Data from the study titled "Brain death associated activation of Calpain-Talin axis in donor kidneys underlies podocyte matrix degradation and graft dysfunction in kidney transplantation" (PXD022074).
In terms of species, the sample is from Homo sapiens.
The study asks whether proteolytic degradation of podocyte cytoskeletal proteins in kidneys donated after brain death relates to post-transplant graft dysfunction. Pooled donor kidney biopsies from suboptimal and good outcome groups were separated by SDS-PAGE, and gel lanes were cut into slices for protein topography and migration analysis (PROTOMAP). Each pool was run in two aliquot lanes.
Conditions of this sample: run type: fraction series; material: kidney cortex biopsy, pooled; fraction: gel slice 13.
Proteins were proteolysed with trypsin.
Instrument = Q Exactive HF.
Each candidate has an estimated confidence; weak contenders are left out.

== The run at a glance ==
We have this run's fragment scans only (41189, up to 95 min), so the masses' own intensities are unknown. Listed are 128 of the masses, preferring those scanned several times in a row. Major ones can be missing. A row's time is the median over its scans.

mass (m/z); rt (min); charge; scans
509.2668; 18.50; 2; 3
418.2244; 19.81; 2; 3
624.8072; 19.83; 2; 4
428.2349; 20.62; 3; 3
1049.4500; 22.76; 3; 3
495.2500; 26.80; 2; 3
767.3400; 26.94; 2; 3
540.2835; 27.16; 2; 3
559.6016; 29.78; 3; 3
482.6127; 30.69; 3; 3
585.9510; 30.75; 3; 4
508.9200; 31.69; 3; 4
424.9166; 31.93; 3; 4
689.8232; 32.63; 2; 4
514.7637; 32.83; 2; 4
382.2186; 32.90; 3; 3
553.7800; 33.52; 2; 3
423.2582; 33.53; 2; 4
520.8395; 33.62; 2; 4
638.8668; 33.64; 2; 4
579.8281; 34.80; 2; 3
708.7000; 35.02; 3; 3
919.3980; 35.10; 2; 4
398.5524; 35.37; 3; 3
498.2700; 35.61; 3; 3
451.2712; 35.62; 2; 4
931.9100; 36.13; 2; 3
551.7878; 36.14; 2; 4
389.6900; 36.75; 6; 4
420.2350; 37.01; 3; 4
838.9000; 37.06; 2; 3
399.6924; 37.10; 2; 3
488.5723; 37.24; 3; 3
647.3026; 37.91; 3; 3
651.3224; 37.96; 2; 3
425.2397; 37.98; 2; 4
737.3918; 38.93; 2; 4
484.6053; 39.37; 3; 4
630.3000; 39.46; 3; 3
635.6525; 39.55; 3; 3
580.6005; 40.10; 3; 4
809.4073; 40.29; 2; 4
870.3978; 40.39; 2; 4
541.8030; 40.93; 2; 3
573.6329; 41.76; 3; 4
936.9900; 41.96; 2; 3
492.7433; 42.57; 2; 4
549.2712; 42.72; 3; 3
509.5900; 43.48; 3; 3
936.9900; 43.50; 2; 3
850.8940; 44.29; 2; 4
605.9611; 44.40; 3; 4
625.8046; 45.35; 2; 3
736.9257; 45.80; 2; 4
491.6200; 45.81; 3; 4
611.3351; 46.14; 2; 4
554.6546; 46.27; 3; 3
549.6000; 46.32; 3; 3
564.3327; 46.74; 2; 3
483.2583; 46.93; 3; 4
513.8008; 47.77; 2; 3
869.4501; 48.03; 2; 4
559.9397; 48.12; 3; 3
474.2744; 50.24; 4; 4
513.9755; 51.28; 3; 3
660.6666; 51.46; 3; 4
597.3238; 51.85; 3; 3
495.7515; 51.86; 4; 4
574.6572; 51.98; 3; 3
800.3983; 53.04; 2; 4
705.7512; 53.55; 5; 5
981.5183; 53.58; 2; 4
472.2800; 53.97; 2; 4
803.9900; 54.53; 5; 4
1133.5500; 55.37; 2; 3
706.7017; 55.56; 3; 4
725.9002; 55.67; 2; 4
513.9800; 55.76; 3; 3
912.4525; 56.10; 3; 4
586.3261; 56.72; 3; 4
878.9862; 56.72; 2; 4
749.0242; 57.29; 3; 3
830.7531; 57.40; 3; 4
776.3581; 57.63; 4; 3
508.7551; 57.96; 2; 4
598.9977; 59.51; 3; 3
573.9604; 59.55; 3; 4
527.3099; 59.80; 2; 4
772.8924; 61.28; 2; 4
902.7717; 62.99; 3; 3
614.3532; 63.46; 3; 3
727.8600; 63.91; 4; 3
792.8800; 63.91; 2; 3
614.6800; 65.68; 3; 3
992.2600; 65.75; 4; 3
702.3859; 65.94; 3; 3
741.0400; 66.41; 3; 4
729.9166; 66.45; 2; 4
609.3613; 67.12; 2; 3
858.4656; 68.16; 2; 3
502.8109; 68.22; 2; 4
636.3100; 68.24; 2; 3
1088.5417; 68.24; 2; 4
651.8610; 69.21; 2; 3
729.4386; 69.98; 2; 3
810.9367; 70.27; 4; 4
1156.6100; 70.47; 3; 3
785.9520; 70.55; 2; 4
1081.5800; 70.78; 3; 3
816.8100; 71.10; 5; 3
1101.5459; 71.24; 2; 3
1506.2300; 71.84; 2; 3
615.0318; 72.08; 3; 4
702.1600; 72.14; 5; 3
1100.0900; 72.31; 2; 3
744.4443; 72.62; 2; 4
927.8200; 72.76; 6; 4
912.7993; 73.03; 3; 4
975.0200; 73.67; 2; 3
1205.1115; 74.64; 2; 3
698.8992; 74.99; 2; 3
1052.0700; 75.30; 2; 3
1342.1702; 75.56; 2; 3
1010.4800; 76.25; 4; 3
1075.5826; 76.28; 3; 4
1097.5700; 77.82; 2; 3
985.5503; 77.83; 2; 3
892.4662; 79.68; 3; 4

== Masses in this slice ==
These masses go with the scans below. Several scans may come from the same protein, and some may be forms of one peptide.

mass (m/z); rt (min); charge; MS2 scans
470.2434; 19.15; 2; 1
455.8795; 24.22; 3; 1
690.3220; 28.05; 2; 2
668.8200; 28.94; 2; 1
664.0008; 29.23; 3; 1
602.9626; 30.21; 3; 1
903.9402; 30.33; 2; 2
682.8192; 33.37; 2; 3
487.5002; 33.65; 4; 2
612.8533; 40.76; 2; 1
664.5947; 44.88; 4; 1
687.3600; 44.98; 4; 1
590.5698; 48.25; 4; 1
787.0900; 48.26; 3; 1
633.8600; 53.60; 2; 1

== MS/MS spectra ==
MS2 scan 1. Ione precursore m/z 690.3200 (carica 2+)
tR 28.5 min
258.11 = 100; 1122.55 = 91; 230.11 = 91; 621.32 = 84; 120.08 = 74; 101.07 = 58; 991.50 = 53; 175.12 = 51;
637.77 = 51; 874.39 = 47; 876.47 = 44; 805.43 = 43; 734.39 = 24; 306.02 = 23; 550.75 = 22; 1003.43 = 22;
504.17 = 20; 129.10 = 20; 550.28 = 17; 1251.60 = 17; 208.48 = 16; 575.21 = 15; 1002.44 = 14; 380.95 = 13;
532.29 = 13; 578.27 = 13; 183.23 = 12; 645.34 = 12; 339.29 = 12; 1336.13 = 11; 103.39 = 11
Peptide call: (cam)-AEMDAAIASC(cam)KR - 0.55 or AE(cam)MDAAIASC(cam)KR - 0.30
Protein: Methylmalonate-semialdehyde/malonate-semialdehyde dehydrogenase [acylating], mitochondrial (ALDH6A1, Q02252)
Fragment assignments under the best match:
258.11  b2
1122.55  y10
230.11  a2
621.32  y5
101.07  a1
991.50  y9
175.12  y1
876.47  y8
805.43  y7
734.39  y6
504.17  b4
550.28  y4
1251.60  y11
575.21  b5

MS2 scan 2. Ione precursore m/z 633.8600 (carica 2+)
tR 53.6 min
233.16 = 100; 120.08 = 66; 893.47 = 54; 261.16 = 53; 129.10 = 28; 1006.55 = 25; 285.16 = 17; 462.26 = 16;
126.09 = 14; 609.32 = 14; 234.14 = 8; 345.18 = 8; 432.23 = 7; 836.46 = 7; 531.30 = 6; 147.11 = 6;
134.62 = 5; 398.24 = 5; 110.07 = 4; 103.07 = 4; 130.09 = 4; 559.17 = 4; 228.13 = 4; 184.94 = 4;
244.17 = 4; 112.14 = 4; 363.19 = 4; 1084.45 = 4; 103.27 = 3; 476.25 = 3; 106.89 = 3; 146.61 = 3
Peptide call: LFIGGK(ac)FVESK - 0.90
Protein: Methylmalonate-semialdehyde/malonate-semialdehyde dehydrogenase [acylating], mitochondrial (ALDH6A1, Q02252)
Fragment assignments:
233.16  a2
120.08  immonium F
893.47  y8
261.16  b2
129.10  y1-H2O
1006.55  y9
285.16  internal-GGK(ac)
462.26  y4
126.09  immonium K(ac)-NH3
609.32  y5
234.14  y2
345.18  y3-H2O
432.23  internal-GGK(ac)F
836.46  y7
147.11  y1
398.24  internal-IGGK(ac)
130.09  y1-NH3
228.13  internal-GK(ac)
363.19  y3

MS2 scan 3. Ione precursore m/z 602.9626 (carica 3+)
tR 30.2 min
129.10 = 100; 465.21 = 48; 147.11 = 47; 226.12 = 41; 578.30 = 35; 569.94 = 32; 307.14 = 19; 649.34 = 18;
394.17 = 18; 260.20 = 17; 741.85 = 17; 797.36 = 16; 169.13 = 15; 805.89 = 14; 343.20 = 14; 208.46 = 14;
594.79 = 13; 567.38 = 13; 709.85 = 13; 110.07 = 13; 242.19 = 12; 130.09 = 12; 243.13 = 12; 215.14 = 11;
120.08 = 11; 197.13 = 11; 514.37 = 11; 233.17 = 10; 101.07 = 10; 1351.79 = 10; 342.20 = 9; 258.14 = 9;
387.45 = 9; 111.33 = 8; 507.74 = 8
Peptide call: VPQATKAEM(ox)DAAIASC(cam)K - 0.99
Protein: Methylmalonate-semialdehyde/malonate-semialdehyde dehydrogenase [acylating], mitochondrial (ALDH6A1, Q02252)
Fragment assignments:
129.10  y1-H2O
465.21  y4
147.11  y1
226.12  internal-PQ
578.30  y5
569.94  y16+++
307.14  y2
649.34  y6
394.17  y3
741.85  y14++
797.36  y15-NH3++
169.13  a2
805.89  y15++
709.85  y14-CH4SO++
130.09  y1-NH3
197.13  b2
101.07  immonium Q

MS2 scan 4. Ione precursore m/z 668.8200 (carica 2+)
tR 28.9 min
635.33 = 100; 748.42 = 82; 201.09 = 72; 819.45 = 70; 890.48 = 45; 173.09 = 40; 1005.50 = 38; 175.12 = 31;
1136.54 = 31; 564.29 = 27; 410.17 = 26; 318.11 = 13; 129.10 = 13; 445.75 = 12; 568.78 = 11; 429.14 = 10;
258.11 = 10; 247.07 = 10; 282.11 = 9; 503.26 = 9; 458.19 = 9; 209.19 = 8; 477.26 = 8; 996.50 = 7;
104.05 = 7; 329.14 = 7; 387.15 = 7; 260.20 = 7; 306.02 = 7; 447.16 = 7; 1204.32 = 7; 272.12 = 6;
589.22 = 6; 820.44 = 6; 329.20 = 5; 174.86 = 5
Peptide call: AEMDAAIASC(cam)K(me)R - 0.90
Protein: Methylmalonate-semialdehyde/malonate-semialdehyde dehydrogenase [acylating], mitochondrial (ALDH6A1, Q02252)
Fragment assignments:
635.33  y5
748.42  y6
201.09  b2
819.45  y7
890.48  y8
173.09  a2
1005.50  y9
175.12  y1
1136.54  y10
564.29  y4
318.11  internal-MDA
445.75  y8++
568.78  y10++
429.14  b4-H2O
258.11  internal-DAA
247.07  internal-MD
503.26  y9++
477.26  y3
104.05  immonium M
447.16  b4
589.22  b6

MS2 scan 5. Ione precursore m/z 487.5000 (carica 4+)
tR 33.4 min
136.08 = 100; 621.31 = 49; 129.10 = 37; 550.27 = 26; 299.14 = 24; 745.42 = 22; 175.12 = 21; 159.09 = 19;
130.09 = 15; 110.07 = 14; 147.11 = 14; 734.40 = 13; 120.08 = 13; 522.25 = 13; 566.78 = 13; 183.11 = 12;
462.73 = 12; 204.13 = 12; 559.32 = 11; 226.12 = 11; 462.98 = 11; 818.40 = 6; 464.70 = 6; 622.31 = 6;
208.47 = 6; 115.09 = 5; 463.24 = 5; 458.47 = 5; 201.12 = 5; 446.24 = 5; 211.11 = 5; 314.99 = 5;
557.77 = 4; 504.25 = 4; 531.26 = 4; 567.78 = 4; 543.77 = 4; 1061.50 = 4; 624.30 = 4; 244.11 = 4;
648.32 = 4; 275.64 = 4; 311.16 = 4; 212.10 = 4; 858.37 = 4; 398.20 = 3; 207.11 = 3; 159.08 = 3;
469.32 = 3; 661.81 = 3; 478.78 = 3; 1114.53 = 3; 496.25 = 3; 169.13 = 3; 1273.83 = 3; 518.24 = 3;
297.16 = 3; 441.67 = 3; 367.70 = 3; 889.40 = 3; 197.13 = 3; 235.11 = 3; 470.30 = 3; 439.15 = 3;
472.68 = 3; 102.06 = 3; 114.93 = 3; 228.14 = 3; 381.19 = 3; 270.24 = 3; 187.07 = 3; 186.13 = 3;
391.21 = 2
Peptide call: VPQATKAEMDAAIASC(cam)KR - 0.90
Protein: Methylmalonate-semialdehyde/malonate-semialdehyde dehydrogenase [acylating], mitochondrial (ALDH6A1, Q02252)
Fragment assignments:
621.31  y5
550.27  y4
175.12  y1
734.40  y6
462.73  y17++++
462.98  y17++++ isotope
463.24  y3
275.64  y4++
311.16  y5++
398.20  internal-PQAT
661.81  y12++
169.13  a2
297.16  internal-PQA
367.70  y6++
197.13  b2
102.06  immonium E

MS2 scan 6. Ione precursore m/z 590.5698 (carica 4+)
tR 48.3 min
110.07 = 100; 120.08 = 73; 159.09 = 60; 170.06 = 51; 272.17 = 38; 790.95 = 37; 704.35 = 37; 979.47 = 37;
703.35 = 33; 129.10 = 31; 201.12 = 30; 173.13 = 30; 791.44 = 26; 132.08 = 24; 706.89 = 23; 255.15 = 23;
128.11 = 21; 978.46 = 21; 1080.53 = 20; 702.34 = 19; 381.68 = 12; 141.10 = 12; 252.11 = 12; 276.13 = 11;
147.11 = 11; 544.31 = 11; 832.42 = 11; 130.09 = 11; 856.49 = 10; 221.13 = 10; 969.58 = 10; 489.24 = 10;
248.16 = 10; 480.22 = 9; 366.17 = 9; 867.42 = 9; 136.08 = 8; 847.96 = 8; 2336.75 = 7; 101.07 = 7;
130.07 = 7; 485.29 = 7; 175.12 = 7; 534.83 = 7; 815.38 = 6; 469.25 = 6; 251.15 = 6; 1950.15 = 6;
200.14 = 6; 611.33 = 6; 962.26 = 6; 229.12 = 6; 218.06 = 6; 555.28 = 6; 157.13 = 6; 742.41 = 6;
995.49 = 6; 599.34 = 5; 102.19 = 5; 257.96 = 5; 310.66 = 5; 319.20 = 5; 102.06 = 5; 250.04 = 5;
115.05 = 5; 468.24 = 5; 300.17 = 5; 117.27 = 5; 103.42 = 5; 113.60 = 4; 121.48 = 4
Peptide call: WIDIHNPATNEVIGRVPQATK - 0.99
Protein: Methylmalonate-semialdehyde/malonate-semialdehyde dehydrogenase [acylating], mitochondrial (ALDH6A1, Q02252)
Fragment assignments:
110.07  immonium H
159.09  immonium W
272.17  a2
790.95  y15++
129.10  y1-H2O
706.89  y13++
381.68  b6-NH3++
147.11  y1
544.31  y5
130.09  y1-NH3
856.49  y8
969.58  y9
248.16  y2
480.22  internal-DIHN
366.17  internal-DIH
847.96  y16++
101.07  immonium Q
485.29  y9++
534.83  y10++
611.33  y17+++
742.41  y14++
599.34  y11++
319.20  y3
102.06  immonium E
300.17  b2

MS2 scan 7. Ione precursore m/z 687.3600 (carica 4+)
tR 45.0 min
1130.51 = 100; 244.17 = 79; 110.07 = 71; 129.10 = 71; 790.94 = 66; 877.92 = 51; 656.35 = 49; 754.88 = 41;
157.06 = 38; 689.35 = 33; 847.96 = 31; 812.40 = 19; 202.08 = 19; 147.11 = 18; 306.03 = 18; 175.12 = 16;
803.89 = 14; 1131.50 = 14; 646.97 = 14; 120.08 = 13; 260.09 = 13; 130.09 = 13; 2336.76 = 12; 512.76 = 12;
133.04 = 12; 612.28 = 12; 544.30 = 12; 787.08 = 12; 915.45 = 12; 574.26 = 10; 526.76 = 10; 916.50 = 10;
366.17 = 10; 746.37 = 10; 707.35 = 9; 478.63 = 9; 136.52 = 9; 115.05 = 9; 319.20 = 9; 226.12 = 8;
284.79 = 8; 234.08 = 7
Peptide call: SD(cam)KWIDIHNPATNEVIGRVPQATK - 0.25 or (cam)-SDKWIDIHNPATNEVIGRVPQATK - 0.10
Protein: Methylmalonate-semialdehyde/malonate-semialdehyde dehydrogenase [acylating], mitochondrial (ALDH6A1, Q02252), if the peptide is right
Fragment assignments under the best match:
110.07  immonium H
129.10  y1-H2O
790.94  y15++
847.96  y16++
147.11  y1
260.09  b2
130.09  y1-NH3
544.30  y5
787.08  y21+++
915.45  b7
574.26  b4
526.76  b8++
916.50  y17++
366.17  internal-DIH
319.20  y3

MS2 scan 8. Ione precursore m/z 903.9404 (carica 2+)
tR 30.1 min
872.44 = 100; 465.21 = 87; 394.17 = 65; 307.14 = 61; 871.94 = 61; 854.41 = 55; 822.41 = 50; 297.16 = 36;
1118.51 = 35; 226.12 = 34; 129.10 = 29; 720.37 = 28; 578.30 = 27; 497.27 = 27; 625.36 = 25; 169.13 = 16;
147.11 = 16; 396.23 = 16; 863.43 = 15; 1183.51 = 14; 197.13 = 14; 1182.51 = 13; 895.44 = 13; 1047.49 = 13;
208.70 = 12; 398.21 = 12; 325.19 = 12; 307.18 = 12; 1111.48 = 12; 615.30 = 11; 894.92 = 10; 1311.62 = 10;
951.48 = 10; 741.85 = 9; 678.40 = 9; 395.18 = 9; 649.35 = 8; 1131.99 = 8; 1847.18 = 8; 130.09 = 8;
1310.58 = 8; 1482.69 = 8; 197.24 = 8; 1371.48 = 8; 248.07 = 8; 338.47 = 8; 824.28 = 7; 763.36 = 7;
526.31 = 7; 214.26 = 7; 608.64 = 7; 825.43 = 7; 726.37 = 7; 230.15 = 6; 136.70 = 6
The same neutral mass as scan 3, in a different charge state and at about the same time. The peaks in common include that scan's b2, y1, y2, y3, y4, y5 and y14++.
Peptide call: VPQATKAEM(ox)DAAIASC(cam)K - 0.99
Protein: Methylmalonate-semialdehyde/malonate-semialdehyde dehydrogenase [acylating], mitochondrial (ALDH6A1, Q02252)
Fragment assignments:
872.44  parent-CH4SO++ isotope
465.21  y4
394.17  y3
307.14  y2
871.94  parent-CH4SO++
854.41  y16++
822.41  y16-CH4SO++
297.16  internal-PQA
1118.51  y11-CH4SO
226.12  internal-PQ
129.10  y1-H2O
720.37  y7
578.30  y5
497.27  b5
625.36  b6
169.13  a2
147.11  y1
396.23  b4
1183.51  y11 isotope
197.13  b2
1182.51  y11
398.21  internal-PQAT
325.19  b3
307.18  b3-H2O
1111.48  y10
615.30  b12++
741.85  y14++
678.40  b7-H2O
130.09  y1-NH3
1482.69  y14
248.07  internal-SC(cam)
230.15  internal-TK

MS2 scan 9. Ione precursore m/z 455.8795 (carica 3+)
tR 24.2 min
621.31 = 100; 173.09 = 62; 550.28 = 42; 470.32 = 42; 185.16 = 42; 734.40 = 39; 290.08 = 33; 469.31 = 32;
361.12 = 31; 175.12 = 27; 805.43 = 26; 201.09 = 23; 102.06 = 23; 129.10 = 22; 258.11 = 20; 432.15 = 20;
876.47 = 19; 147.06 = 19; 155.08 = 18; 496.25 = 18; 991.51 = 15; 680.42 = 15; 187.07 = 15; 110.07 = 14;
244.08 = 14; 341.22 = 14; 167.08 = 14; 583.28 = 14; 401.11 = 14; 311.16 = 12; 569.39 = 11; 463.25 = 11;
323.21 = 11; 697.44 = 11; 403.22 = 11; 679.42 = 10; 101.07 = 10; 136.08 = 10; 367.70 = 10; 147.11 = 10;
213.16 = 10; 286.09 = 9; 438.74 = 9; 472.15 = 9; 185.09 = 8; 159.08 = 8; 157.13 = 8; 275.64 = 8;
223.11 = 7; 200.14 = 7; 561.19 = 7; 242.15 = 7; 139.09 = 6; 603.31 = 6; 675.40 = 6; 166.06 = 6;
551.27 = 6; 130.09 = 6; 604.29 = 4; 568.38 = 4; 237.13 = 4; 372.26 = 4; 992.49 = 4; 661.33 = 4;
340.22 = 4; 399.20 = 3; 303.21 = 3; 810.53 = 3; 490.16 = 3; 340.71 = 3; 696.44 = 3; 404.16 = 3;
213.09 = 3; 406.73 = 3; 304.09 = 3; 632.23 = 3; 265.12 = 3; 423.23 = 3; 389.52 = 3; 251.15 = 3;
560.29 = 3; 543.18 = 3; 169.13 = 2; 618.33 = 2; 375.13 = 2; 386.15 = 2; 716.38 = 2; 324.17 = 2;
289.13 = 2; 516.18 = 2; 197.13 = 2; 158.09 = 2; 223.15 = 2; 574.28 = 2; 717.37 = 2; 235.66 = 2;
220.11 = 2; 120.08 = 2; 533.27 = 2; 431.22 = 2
Peptide call: unknown

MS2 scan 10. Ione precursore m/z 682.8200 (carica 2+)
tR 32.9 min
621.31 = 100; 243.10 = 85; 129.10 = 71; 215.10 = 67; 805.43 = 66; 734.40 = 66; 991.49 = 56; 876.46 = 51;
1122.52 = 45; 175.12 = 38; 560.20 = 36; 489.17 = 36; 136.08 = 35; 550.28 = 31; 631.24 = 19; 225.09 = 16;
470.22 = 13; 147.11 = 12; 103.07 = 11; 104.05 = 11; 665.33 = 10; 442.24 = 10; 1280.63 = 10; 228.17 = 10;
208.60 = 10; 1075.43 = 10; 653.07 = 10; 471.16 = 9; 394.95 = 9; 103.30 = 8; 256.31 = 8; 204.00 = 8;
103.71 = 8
Against scan 5, this peptide measures about 582.35 Da lighter. Recurring here: scan 5's y1, y4, y5 and y6.
Peptide call: (ac)-AEMDAAIASC(cam)KR - 0.85
Protein: Methylmalonate-semialdehyde/malonate-semialdehyde dehydrogenase [acylating], mitochondrial (ALDH6A1, Q02252)
Fragment assignments:
621.31  y5
243.10  b2
215.10  a2
805.43  y7
734.40  y6
991.49  y9
876.46  y8
1122.52  y10
175.12  y1
560.20  b5
489.17  b4
550.28  y4
631.24  b6
225.09  b2-H2O
104.05  immonium M
471.16  b4-H2O

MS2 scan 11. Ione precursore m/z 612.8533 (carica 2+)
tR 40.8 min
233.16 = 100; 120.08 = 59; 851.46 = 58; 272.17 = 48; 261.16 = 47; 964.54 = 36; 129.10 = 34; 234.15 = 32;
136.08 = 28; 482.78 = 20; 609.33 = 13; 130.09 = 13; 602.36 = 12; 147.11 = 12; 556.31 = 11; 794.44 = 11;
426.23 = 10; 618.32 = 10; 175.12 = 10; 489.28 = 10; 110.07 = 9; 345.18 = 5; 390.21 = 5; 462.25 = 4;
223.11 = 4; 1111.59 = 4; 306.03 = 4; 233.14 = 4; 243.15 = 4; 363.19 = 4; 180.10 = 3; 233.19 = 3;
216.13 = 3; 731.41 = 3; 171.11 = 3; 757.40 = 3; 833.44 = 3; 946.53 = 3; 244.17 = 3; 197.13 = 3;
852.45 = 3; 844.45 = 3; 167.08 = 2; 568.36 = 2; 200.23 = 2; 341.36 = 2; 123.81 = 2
Against scan 2, the neutral mass is about 42.01 Da lighter. Shared peaks include scan 2's b2, y1, y2, y3, y4 and y5. Shifted by that mass: that scan's y7 to 794.44, y8 to 851.46, y9 to 964.54.
Peptide call: LFIGGKFVESK - 0.99
Protein: Methylmalonate-semialdehyde/malonate-semialdehyde dehydrogenase [acylating], mitochondrial (ALDH6A1, Q02252)
Fragment assignments:
233.16  a2
120.08  immonium F
851.46  y8
261.16  b2
964.54  y9
129.10  y1-H2O
234.15  y2
482.78  y9++
609.33  y5
130.09  y1-NH3
147.11  y1
556.31  y10++
794.44  y7
426.23  y8++
345.18  y3-H2O
390.21  internal-GGKF
462.25  y4
243.15  b2-H2O
363.19  y3
216.13  y2-H2O
171.11  internal-IG
833.44  y8-H2O
946.53  y9-H2O

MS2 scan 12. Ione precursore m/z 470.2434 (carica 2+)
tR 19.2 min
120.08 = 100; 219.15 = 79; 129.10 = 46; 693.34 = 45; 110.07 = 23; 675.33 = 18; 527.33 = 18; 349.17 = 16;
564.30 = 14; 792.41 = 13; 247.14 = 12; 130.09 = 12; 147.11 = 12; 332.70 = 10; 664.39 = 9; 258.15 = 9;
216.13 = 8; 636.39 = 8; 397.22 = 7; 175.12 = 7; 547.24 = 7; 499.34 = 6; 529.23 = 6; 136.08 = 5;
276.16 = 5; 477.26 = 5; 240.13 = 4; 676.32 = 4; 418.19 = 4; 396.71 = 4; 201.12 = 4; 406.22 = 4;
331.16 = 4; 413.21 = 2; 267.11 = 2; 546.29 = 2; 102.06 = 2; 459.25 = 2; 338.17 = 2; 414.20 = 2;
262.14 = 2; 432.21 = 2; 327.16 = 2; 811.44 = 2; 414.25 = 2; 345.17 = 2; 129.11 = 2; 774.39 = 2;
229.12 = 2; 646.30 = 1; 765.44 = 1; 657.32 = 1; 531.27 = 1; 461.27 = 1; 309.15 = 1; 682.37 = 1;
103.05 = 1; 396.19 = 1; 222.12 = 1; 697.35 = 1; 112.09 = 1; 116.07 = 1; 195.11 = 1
Peptide call: FVESKSDK - 0.99
Protein: Methylmalonate-semialdehyde/malonate-semialdehyde dehydrogenase [acylating], mitochondrial (ALDH6A1, Q02252)
Fragment assignments:
120.08  immonium F
219.15  a2
129.10  y1-H2O
693.34  y6
675.33  y6-H2O
349.17  y3
564.30  y5
792.41  y7
247.14  b2
130.09  y1-NH3
147.11  y1
216.13  internal-SK
477.26  y4
676.32  y6-NH3
418.19  internal-SKSD
396.71  y7++
201.12  internal-VE-CO
331.16  y3-H2O
546.29  y5-H2O
102.06  immonium E
459.25  y4-H2O
338.17  y6-H2O++
262.14  y2
432.21  internal-ESKS
327.16  internal-ESK-H2O
345.17  internal-ESK
229.12  internal-VE

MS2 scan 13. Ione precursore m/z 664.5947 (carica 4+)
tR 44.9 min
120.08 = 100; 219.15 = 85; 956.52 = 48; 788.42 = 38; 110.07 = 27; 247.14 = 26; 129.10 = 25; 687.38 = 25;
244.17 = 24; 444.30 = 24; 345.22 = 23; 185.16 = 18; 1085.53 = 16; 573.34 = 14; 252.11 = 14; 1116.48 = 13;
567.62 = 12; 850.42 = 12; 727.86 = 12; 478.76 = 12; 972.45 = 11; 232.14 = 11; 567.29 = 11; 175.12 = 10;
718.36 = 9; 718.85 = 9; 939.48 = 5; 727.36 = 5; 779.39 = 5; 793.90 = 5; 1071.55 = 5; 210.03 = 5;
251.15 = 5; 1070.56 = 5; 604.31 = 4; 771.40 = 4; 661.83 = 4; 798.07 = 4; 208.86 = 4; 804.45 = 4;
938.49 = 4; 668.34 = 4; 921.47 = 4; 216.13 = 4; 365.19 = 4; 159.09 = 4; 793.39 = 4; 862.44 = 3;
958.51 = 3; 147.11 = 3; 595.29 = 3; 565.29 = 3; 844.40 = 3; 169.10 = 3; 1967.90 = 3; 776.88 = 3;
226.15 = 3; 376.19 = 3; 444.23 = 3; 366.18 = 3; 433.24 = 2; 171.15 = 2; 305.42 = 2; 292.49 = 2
Peptide call: FVESKSDKWIDIHNPATNEVIGR - 0.99
Protein: Methylmalonate-semialdehyde/malonate-semialdehyde dehydrogenase [acylating], mitochondrial (ALDH6A1, Q02252)
Fragment assignments:
120.08  immonium F
219.15  a2
956.52  y9
788.42  y7
110.07  immonium H
247.14  b2
687.38  y6
444.30  y4
345.22  y3
573.34  y5
252.11  internal-HN
567.62  b14+++ isotope
850.42  b14++
478.76  y9++
232.14  y2
567.29  b14+++
175.12  y1
718.36  y13++
939.48  y9-NH3
251.15  internal-IH
1070.56  y10
604.31  y11++
771.40  y7-NH3
668.34  b11++
921.47  b8
216.13  internal-SK
365.19  internal-IHN
159.09  immonium W
169.10  internal-PA
376.19  b3

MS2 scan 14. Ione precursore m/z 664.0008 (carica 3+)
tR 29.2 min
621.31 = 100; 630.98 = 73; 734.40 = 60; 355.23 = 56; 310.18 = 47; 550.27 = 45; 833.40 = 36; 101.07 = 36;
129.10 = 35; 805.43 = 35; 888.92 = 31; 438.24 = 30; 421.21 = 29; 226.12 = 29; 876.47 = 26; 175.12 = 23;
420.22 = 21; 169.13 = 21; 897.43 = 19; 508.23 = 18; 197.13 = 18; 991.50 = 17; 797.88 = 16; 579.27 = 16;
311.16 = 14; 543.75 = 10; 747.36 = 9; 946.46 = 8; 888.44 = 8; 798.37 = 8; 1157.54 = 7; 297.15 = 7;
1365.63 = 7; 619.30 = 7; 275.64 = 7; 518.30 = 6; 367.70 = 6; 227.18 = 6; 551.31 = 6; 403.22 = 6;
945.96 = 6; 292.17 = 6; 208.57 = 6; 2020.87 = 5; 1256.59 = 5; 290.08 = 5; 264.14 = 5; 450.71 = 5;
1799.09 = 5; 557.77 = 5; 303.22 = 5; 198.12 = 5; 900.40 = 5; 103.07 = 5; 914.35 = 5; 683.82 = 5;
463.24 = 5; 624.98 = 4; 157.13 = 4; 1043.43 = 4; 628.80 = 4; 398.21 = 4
Peptide call: VPQATK(carb)AEMDAAIASC(cam)KR - 0.45
Protein: Methylmalonate-semialdehyde/malonate-semialdehyde dehydrogenase [acylating], mitochondrial (ALDH6A1, Q02252), if the peptide is right
Fragment assignments:
621.31  y5
630.98  y17+++
734.40  y6
550.27  y4
833.40  y15++
101.07  immonium Q
805.43  y7
888.92  y16-NH3++
226.12  internal-PQ
876.47  y8
175.12  y1
169.13  a2
897.43  y16++
197.13  b2
991.50  y9
797.88  y14++
311.16  y5++
747.36  y13++
946.46  y17++ isotope
888.44  y16-H2O++
297.15  internal-PQA
275.64  y4++
367.70  y6++
403.22  y7++
945.96  y17++
1256.59  b12
557.77  b10++
303.22  y2
198.12  internal-PQ-CO
463.24  y3
628.80  b12++

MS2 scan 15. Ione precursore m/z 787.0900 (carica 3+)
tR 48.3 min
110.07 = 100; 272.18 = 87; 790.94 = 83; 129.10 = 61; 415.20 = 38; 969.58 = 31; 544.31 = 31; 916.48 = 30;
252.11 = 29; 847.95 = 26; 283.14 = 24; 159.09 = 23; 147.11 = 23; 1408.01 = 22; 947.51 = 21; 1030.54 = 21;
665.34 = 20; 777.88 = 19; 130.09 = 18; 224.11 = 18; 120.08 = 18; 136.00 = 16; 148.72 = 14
The same neutral mass as scan 6, at another charge and at about the same time. The peaks in common include scan 6's y1, y5, y9, y15++ and y16++.
Peptide call: WIDIHNPATNEVIGRVPQATK - 0.90
Protein: Methylmalonate-semialdehyde/malonate-semialdehyde dehydrogenase [acylating], mitochondrial (ALDH6A1, Q02252)
Fragment assignments:
110.07  immonium H
272.18  a2
790.94  y15++
129.10  y1-H2O
415.20  b3
969.58  y9
544.31  y5
916.48  y17++
252.11  internal-HN
847.95  y16++
283.14  internal-NPA
159.09  immonium W
147.11  y1
1030.54  y19++
665.34  b5
130.09  y1-NH3
224.11  internal-HN-CO

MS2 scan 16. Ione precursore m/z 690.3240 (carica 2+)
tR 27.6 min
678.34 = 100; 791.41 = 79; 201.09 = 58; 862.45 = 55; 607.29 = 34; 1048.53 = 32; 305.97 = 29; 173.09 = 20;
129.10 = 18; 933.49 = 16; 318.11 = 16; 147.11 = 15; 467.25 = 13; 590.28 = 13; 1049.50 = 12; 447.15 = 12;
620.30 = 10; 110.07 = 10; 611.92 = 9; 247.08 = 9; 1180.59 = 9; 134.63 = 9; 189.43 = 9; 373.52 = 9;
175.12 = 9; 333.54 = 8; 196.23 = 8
Compared with scan 4, the neutral mass is about 43.01 Da heavier. Recurring here: scan 4's b2, b4 and y1. Shifted by that mass: that scan's y4 to 607.29, y5 to 678.34, y6 to 791.41, y7 to 862.45, y8 to 933.49.
Peptide call: AEMDAAIASC(cam)K(cam)R - 0.75
Protein: Methylmalonate-semialdehyde/malonate-semialdehyde dehydrogenase [acylating], mitochondrial (ALDH6A1, Q02252), if the peptide is right
Fragment assignments:
678.34  y5
791.41  y6
201.09  b2
862.45  y7
607.29  y4
1048.53  y9
173.09  a2
933.49  y8
318.11  internal-MDA
467.25  y8++
590.28  y10++
447.15  b4
175.12  y1

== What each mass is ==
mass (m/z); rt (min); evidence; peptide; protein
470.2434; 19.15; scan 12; FVESKSDK; ALDH6A1
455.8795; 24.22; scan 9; not assigned; -
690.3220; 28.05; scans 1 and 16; AEMDAAIASC(cam)K(cam)R (uncertain); ALDH6A1, if the peptide is right
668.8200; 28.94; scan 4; AEMDAAIASC(cam)K(me)R; ALDH6A1
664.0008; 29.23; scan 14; VPQATK(carb)AEMDAAIASC(cam)KR (only a guess); ALDH6A1, if the peptide is right
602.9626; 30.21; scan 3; VPQATKAEM(ox)DAAIASC(cam)K; ALDH6A1
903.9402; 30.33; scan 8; VPQATKAEM(ox)DAAIASC(cam)K; ALDH6A1
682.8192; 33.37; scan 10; (ac)-AEMDAAIASC(cam)KR; ALDH6A1
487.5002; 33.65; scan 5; VPQATKAEMDAAIASC(cam)KR; ALDH6A1
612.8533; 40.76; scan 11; LFIGGKFVESK; ALDH6A1
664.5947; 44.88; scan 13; FVESKSDKWIDIHNPATNEVIGR; ALDH6A1
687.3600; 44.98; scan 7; SD(cam)KWIDIHNPATNEVIGRVPQATK (only a guess); ALDH6A1, if the peptide is right
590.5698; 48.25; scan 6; WIDIHNPATNEVIGRVPQATK; ALDH6A1
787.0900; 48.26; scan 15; WIDIHNPATNEVIGRVPQATK; ALDH6A1
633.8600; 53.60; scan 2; LFIGGK(ac)FVESK; ALDH6A1

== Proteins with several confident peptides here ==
- Scans 1, 2, 3, 4, 5, 6, 8, 10, 11, 12, 13 and 15: 7 peptides of Methylmalonate-semialdehyde/malonate-semialdehyde dehydrogenase [acylating], mitochondrial (ALDH6A1, Q02252). These scans cover residues 42-88 of its 535 residues. Scans 7, 14 and 16 may belong here too.